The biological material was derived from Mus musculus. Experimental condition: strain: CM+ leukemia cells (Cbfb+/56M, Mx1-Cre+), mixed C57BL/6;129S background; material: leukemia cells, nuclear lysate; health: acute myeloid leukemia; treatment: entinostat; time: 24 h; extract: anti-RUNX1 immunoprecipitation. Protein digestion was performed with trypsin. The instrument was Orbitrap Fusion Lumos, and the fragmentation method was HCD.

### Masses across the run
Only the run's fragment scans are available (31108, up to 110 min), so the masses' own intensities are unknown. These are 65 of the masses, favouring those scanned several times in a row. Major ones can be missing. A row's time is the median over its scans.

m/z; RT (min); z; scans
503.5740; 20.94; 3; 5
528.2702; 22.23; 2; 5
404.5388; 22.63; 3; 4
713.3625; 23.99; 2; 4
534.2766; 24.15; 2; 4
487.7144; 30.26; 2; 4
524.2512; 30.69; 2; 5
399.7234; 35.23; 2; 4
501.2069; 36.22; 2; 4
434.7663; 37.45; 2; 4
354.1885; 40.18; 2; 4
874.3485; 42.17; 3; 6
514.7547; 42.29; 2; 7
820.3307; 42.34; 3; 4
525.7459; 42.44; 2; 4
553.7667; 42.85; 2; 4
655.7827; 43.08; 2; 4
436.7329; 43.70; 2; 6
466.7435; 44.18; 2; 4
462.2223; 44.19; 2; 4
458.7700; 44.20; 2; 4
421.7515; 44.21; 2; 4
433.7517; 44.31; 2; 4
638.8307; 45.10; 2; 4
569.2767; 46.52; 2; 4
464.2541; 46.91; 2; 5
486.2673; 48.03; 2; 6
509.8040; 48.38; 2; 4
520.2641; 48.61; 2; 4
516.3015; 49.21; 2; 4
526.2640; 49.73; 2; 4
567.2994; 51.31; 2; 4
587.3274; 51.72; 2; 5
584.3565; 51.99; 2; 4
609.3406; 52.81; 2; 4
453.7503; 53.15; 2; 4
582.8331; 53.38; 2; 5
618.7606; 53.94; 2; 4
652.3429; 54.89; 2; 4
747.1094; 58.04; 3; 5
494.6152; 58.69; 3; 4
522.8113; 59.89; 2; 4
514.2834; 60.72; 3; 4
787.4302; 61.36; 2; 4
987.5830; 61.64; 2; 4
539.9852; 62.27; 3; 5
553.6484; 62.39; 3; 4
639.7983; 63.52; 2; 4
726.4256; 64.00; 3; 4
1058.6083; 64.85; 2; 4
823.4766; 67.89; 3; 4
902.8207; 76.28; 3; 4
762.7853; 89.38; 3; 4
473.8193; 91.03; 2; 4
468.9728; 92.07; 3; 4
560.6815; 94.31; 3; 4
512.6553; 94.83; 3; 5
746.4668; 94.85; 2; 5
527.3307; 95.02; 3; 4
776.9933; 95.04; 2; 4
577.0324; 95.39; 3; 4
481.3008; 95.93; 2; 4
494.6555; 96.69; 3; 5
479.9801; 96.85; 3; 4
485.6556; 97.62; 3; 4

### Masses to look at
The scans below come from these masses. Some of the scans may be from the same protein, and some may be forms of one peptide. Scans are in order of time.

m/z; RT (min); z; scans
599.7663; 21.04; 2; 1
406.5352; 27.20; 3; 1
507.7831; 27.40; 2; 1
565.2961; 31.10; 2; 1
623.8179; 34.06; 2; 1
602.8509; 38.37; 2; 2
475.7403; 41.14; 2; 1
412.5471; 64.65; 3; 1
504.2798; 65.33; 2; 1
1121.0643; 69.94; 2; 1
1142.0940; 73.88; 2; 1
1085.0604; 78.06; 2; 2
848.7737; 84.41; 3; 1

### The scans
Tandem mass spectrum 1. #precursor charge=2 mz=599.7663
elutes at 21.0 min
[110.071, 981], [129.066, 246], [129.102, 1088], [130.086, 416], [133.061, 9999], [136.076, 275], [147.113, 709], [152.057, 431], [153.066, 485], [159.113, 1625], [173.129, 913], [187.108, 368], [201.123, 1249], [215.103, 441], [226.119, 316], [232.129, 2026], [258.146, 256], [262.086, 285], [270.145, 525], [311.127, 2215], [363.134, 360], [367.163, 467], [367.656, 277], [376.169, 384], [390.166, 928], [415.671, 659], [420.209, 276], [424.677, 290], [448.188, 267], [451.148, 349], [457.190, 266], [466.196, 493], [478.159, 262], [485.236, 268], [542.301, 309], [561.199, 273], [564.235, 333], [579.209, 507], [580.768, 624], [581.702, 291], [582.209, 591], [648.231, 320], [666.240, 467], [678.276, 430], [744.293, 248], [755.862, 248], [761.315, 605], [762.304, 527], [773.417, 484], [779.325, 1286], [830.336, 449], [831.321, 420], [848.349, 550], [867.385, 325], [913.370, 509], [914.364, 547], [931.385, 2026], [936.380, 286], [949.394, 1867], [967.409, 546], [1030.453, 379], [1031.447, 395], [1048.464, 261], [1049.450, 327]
Potential peptides:
- LSSEM[Oxidation]NTSTVN - very strong
Assigned peaks: 133.061 (y1), 232.129 (y2), 420.209 (y4), 201.123 (b2), 564.235 (b5), 678.276 (b6), 779.325 (b7), 967.409 (b9), 215.103 (y2-NH3), 270.145 (b3-H2O), 761.315 (b7-H2O), 762.304 (b7-NH3), 848.349 (b8-H2O), 949.394 (b9-H2O), 1048.464 (b10-H2O), 1049.450 (b10-NH3), 173.129 (a2), 262.086 (int M[Oxidation]N), 363.134 (int M[Oxidation]NT), 451.148 (int SSEM[Oxidation]), 478.159 (int SEM[Oxidation]N)

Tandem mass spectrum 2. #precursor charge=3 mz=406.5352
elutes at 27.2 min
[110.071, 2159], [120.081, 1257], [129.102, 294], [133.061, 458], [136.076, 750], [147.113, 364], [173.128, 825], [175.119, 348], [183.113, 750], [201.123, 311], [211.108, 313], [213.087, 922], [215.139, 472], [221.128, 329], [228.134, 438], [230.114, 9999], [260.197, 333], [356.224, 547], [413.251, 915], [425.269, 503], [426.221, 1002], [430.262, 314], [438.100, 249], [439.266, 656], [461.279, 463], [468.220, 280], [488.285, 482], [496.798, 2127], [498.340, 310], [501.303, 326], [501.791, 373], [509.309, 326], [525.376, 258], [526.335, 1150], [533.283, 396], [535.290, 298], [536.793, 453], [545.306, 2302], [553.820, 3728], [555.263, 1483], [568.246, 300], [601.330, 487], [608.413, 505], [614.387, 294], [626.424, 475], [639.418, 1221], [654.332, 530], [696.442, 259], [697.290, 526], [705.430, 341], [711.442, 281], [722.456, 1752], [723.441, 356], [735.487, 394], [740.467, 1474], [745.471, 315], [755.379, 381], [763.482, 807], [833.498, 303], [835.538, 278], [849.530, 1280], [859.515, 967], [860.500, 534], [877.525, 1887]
Potential peptides:
- ESVFTVEGGHR - strong
Assigned peaks: 175.119 (y1), 426.221 (y4), 555.263 (y5), 654.332 (y6), 755.379 (y7), 110.071 (immonium H), 120.081 (immonium F)

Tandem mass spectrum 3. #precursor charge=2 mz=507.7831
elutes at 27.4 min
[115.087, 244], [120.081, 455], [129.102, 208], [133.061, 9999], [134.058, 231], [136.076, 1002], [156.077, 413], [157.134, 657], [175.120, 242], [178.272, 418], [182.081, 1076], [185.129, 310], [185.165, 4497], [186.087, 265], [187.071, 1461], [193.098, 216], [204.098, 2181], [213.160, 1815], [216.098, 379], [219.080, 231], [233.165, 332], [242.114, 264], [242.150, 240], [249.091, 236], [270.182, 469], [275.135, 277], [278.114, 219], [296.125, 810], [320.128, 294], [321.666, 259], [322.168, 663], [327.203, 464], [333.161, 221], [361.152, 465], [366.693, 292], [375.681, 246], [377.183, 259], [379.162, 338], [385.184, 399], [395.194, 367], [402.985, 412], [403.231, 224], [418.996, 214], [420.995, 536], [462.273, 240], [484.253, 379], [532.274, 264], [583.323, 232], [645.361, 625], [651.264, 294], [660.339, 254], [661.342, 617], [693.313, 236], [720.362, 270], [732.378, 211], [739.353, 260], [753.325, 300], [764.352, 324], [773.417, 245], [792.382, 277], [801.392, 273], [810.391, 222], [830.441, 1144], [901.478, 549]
Potential peptides:
- LQQLEEVR - strong
Assigned peaks: 175.120 (y1), 403.231 (y3), 532.274 (y4), 645.361 (y5), 773.417 (y6), 901.478 (y7), 242.150 (b2)

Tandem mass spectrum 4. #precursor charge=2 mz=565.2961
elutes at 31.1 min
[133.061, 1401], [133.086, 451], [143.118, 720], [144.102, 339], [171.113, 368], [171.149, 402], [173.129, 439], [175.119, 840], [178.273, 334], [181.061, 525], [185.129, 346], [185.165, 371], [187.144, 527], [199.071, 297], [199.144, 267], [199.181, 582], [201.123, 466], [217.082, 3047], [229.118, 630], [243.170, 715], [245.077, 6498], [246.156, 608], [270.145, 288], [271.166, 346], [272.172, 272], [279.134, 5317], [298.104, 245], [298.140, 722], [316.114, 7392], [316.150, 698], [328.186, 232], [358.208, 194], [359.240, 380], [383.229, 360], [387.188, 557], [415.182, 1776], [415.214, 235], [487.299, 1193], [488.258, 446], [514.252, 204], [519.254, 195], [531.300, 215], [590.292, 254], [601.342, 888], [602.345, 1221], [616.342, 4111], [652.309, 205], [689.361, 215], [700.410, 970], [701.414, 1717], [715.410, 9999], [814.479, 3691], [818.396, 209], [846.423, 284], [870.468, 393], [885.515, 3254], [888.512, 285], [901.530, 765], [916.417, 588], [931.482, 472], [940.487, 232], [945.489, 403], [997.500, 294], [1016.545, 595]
Potential peptides:
- DEAVVEQIAR - very strong
Assigned peaks: 175.119 (y1), 246.156 (y2), 359.240 (y3), 487.299 (y4), 616.342 (y5), 715.410 (y6), 358.208 (y6^2), 814.479 (y7), 885.515 (y8), 245.077 (b2), 316.114 (b3), 415.182 (b4), 514.252 (b5), 298.104 (b3-H2O), 217.082 (a2), 387.188 (a4), 143.118 (int AV-CO), 171.113 (int AV), 171.149 (int VV-CO), 185.129 (int IA), 199.144 (int VV), 201.123 (int VE-CO), 229.118 (int VE), 328.186 (int VVE)

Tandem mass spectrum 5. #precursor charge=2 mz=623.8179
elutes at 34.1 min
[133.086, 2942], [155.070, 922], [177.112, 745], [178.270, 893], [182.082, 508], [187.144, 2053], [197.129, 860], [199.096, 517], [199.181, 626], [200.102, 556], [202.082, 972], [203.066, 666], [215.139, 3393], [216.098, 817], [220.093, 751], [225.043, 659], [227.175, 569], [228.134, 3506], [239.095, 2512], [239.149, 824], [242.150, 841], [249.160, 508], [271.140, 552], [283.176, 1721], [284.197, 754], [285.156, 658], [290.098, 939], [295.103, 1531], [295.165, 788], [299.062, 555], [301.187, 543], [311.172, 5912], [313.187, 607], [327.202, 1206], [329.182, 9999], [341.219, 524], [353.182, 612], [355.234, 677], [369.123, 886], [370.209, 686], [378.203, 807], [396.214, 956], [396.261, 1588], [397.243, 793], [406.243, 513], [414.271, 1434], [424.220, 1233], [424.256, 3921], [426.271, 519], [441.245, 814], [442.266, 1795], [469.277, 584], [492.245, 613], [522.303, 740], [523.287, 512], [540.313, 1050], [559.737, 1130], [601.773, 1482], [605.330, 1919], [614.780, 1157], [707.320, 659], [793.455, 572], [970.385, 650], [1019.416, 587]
Potential peptides:
- QAAVAVLGTESNS - strong
Assigned peaks: 220.093 (y2), 707.320 (y7), 200.102 (b2), 271.140 (b3), 370.209 (b4), 441.245 (b5), 540.313 (b6), 202.082 (y2-H2O), 203.066 (y2-NH3), 290.098 (y3-NH3), 353.182 (b4-NH3), 424.220 (b5-NH3), 522.303 (b6-H2O), 523.287 (b6-NH3), 793.455 (b9-H2O)

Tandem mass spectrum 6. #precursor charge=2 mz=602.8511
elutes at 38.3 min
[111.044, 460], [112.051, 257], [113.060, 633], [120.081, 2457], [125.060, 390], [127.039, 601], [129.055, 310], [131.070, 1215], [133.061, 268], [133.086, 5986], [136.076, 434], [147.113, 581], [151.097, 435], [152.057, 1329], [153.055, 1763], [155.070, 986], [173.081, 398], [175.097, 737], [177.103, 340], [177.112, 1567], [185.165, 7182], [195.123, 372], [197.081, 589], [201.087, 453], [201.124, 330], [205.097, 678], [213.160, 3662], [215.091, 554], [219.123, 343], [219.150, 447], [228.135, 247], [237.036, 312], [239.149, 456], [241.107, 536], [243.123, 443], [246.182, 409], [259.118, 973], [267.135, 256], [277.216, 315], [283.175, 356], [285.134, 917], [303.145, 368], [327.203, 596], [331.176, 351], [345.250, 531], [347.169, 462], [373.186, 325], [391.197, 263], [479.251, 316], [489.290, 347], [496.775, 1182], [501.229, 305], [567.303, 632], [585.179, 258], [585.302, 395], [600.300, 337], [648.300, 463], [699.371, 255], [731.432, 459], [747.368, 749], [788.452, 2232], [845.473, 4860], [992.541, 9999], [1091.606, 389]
Potential peptides:
- IVFGGGTEVVVK - very strong
Assigned peaks: 147.113 (y1), 246.182 (y2), 345.250 (y3), 731.432 (y7), 788.452 (y8), 845.473 (y9), 992.541 (y10), 496.775 (y10^2), 1091.606 (y11), 213.160 (b2), 185.165 (a2), 177.103 (int FG-CO), 205.097 (int FG), 120.081 (immonium F)

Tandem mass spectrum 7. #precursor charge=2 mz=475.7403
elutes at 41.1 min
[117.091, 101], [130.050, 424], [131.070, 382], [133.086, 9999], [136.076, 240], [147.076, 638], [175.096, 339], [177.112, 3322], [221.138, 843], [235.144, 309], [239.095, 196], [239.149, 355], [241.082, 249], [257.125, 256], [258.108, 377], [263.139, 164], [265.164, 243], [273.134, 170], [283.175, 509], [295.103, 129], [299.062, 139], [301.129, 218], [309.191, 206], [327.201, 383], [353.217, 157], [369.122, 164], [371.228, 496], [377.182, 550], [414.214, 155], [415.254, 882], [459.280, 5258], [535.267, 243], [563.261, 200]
Potential peptides:
- YVNWIQQ - weak
Assigned peaks: 147.076 (y1), 263.139 (b2), 377.182 (b3), 563.261 (b4), 130.050 (y1-NH3), 257.125 (y2-H2O), 258.108 (y2-NH3), 235.144 (a2), 535.267 (a4), 136.076 (immonium Y)

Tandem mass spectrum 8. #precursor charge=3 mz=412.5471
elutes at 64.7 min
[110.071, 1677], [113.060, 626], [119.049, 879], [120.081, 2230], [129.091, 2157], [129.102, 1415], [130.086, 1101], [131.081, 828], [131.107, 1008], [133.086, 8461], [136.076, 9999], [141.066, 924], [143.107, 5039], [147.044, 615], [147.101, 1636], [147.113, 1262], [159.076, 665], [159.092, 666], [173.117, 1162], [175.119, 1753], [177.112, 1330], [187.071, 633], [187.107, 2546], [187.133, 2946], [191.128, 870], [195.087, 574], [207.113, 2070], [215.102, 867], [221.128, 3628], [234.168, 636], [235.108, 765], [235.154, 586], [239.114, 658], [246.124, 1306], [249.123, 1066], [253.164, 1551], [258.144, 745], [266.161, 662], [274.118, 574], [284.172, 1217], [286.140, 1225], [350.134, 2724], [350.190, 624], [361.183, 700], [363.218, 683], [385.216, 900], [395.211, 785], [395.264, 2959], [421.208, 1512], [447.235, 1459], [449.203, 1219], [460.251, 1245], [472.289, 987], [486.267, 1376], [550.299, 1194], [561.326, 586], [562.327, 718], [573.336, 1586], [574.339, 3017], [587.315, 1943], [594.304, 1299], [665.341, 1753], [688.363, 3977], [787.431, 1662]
Potential peptides:
- YADVVTTTTHK - very strong
Assigned peaks: 147.113 (y1), 284.172 (y2), 385.216 (y3), 486.267 (y4), 587.315 (y5), 688.363 (y6), 787.431 (y7), 235.108 (b2), 350.134 (b3), 449.203 (b4), 129.102 (y1-H2O), 130.086 (y1-NH3), 266.161 (y2-H2O), 207.113 (a2), 421.208 (a4), 286.140 (int ADV), 110.071 (immonium H), 136.076 (immonium Y)

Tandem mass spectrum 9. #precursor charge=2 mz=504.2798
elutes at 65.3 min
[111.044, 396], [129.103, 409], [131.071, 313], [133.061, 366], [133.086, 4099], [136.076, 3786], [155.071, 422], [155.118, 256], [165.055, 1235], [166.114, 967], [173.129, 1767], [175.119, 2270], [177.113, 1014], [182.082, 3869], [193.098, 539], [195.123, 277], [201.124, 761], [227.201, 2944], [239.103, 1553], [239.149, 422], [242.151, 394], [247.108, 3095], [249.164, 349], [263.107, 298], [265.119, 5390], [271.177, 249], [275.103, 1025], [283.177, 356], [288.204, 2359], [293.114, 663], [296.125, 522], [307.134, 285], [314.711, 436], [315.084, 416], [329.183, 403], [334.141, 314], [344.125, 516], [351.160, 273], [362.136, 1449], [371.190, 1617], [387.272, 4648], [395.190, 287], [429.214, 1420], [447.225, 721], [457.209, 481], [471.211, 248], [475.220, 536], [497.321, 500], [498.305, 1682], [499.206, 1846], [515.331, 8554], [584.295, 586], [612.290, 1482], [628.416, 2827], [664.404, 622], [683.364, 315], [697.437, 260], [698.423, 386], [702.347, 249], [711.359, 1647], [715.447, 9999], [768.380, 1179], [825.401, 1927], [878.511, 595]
Potential peptides:
- EYSLQVLR - very strong
Assigned peaks: 175.119 (y1), 288.204 (y2), 387.272 (y3), 515.331 (y4), 628.416 (y5), 314.711 (y5^2), 715.447 (y6), 878.511 (y7), 293.114 (b2), 271.177 (y2-NH3), 497.321 (y4-H2O), 498.305 (y4-NH3), 697.437 (y6-H2O), 698.423 (y6-NH3), 275.103 (b2-H2O), 362.136 (b3-H2O), 475.220 (b4-H2O), 702.347 (b6-H2O), 265.119 (a2), 173.129 (int SL-CO), 201.124 (int SL), 242.151 (int LQ), 329.183 (int SLQ), 136.076 (immonium Y)

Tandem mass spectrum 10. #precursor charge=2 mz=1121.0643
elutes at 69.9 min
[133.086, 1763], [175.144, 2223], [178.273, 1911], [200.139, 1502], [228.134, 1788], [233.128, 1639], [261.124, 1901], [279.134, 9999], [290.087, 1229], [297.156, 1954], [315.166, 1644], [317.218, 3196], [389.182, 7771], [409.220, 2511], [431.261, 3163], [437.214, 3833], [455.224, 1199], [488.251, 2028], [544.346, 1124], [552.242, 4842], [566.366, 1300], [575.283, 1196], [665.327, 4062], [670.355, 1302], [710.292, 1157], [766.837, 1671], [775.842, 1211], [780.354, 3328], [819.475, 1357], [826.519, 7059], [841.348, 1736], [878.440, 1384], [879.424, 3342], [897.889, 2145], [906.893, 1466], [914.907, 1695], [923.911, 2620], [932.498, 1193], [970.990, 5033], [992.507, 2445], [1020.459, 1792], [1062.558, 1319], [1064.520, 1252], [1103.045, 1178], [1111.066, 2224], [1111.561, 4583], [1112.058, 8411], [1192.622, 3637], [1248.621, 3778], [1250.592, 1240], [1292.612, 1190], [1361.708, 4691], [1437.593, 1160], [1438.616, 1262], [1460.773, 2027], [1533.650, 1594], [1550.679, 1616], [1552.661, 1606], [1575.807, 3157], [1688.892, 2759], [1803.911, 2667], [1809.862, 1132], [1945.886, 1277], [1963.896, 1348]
Potential peptides: no reliable match

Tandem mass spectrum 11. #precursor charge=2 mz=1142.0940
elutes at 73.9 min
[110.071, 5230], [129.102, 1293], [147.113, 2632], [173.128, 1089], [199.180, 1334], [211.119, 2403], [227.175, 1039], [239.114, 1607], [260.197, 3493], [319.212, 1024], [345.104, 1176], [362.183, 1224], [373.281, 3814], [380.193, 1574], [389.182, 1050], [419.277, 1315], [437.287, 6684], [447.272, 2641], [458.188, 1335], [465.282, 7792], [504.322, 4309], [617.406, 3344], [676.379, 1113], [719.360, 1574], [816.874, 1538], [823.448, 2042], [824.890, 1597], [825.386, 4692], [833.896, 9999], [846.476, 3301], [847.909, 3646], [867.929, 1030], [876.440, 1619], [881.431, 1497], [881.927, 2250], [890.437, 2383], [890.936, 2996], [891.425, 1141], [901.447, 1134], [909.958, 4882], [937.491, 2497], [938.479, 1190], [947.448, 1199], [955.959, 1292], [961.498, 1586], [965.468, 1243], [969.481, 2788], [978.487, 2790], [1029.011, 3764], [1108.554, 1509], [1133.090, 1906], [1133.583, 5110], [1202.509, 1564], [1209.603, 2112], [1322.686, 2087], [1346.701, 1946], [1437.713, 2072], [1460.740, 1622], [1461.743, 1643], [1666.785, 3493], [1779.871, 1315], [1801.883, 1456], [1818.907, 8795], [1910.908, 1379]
Potential peptides:
- IITHPNFNGNTLDNDIMLIK - very strong
Assigned peaks: 147.113 (y1), 260.197 (y2), 373.281 (y3), 504.322 (y4), 617.406 (y5), 846.476 (y7), 961.498 (y8), 1346.701 (y12), 1460.740 (y13), 1818.907 (y16), 909.958 (y16^2), 978.487 (y17^2), 1029.011 (y18^2), 227.175 (b2), 465.282 (b4), 676.379 (b6), 823.448 (b7), 937.491 (b8), 1108.554 (b10), 1209.603 (b11), 1322.686 (b12), 1437.713 (b13), 719.360 (b13^2), 1666.785 (b15), 833.896 (b15^2), 1779.871 (b16), 890.437 (b16^2), 1910.908 (b17), 955.959 (b17^2), 129.102 (y1-H2O), 1801.883 (y16-NH3), 901.447 (y16-NH3^2), 969.481 (y17-H2O^2), 447.272 (b4-H2O), 824.890 (b15-H2O^2), 825.386 (b15-NH3^2), 881.431 (b16-H2O^2), 881.927 (b16-NH3^2), 947.448 (b17-NH3^2), 199.180 (a2), 437.287 (a4), 1133.090 (precursor-H2O^2), 1133.583 (precursor-NH3^2), 211.119 (int TH-CO), 239.114 (int TH), 345.104 (int DND), 458.188 (int LDND), 110.071 (immonium H), 890.936 (b16^2+i), 1461.743 (y13+i)

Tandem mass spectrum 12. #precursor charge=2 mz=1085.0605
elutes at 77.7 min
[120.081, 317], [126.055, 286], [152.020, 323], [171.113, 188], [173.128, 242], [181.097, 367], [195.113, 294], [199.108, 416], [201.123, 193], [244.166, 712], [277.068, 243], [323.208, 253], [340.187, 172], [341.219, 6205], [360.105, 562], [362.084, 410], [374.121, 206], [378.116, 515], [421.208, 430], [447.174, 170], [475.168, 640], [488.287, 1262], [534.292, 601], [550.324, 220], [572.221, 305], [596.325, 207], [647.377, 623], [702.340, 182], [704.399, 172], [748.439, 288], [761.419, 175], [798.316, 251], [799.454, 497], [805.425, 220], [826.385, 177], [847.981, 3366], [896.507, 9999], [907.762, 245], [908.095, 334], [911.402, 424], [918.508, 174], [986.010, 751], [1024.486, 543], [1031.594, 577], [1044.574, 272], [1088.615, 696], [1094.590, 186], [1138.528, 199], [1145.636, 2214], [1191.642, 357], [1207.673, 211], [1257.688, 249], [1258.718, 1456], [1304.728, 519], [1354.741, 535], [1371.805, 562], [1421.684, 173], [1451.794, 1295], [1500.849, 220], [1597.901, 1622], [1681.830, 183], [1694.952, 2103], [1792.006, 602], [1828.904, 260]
Potential peptides:
- VPPC[+45.9877]AAPDLLGGPSVFIFPPK selected as M+1 - strong
Assigned peaks: 244.166 (y2), 341.219 (y3), 488.287 (y4), 748.439 (y6), 1031.594 (y9), 1088.615 (y10), 1145.636 (y11), 1258.718 (y12), 1371.805 (y13), 323.208 (y3-H2O), 120.081 (immonium F)

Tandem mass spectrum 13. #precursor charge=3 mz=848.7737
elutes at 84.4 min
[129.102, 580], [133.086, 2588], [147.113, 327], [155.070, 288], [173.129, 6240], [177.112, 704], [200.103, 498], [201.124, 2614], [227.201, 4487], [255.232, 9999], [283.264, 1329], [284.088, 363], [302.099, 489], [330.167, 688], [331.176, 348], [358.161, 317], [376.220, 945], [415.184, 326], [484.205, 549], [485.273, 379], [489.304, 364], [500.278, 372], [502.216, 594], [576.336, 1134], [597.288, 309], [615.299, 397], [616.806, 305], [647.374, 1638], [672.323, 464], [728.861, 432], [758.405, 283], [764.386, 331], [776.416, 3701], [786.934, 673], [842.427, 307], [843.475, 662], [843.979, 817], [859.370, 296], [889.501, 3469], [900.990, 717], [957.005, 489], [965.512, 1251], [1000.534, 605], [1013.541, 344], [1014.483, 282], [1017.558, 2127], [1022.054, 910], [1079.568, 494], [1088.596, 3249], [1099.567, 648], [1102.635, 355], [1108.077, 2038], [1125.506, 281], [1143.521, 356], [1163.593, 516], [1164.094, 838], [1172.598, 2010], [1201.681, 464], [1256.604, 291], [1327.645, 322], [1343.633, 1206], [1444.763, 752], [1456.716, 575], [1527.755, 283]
Potential peptides:
- SLEGDLEDLKDQIAQLEASLSAAK - very strong
Assigned peaks: 147.113 (y1), 376.220 (y4), 489.304 (y5), 576.336 (y6), 647.374 (y7), 776.416 (y8), 889.501 (y9), 1017.558 (y10), 1088.596 (y11), 1201.681 (y12), 1444.763 (y14), 786.934 (y15^2), 843.475 (y16^2), 900.990 (y17^2), 965.512 (y18^2), 1022.054 (y19^2), 1079.568 (y20^2), 1108.077 (y21^2), 1172.598 (y22^2), 201.124 (b2), 330.167 (b3), 502.216 (b5), 615.299 (b6), 859.370 (b8), 1343.633 (b12), 672.323 (b12^2), 1456.716 (b13), 728.861 (b13^2), 1527.755 (b14), 764.386 (b14^2), 1164.094 (b22^2), 129.102 (y1-H2O), 758.405 (y8-H2O), 1000.534 (y10-NH3), 500.278 (y10-H2O^2), 957.005 (y18-NH3^2), 1013.541 (y19-NH3^2), 1099.567 (y21-NH3^2), 1163.593 (y22-H2O^2), 484.205 (b5-H2O), 597.288 (b6-H2O), 173.129 (a2), 200.103 (int AQ), 284.088 (int EGD-H2O), 302.099 (int EGD), 358.161 (int DLE), 415.184 (int LEGD), 485.273 (int LKDQ), 843.979 (y16^2+i)

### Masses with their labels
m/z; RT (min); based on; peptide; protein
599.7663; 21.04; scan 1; LSSEM[Oxidation]NTSTVN; Lmnb1
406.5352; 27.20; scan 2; ESVFTVEGGHR; Phb2
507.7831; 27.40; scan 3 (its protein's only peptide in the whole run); LQQLEEVR; Tpx2 (rests on one peptide)
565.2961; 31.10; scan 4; DEAVVEQIAR; Mybbp1a
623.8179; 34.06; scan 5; QAAVAVLGTESNS; Ppox
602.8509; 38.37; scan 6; IVFGGGTEVVVK; -
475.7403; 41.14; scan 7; YVNWIQQ (uncertain); Trypsin (P00761) of Sus scrofa, a contaminant, if the peptide is right
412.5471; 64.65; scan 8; YADVVTTTTHK; Shmt2
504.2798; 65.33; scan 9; EYSLQVLR; Shmt2
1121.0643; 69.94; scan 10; unlabelled; -
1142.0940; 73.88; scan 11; IITHPNFNGNTLDNDIMLIK; Trypsin (P00761) of Sus scrofa, a contaminant
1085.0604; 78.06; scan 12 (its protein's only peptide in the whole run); VPPC[+45.9877]AAPDLLGGPSVFIFPPK selected as M+1; Ig gamma-2A chain C region secreted form (P01864) (rests on one peptide)
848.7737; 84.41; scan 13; SLEGDLEDLKDQIAQLEASLSAAK; Lmnb1

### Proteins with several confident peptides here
- Scans 1 and 13: 2 peptides of Lamin-B1 (Lmnb1, P14733). These scans cover residues 159-182 and 278-288 of its 588 residues.
- Scans 8 and 9: 2 peptides of Serine hydroxymethyltransferase, mitochondrial (Shmt2, Q9CZN7). These scans cover residues 270-280 and 349-356 of its 504 residues.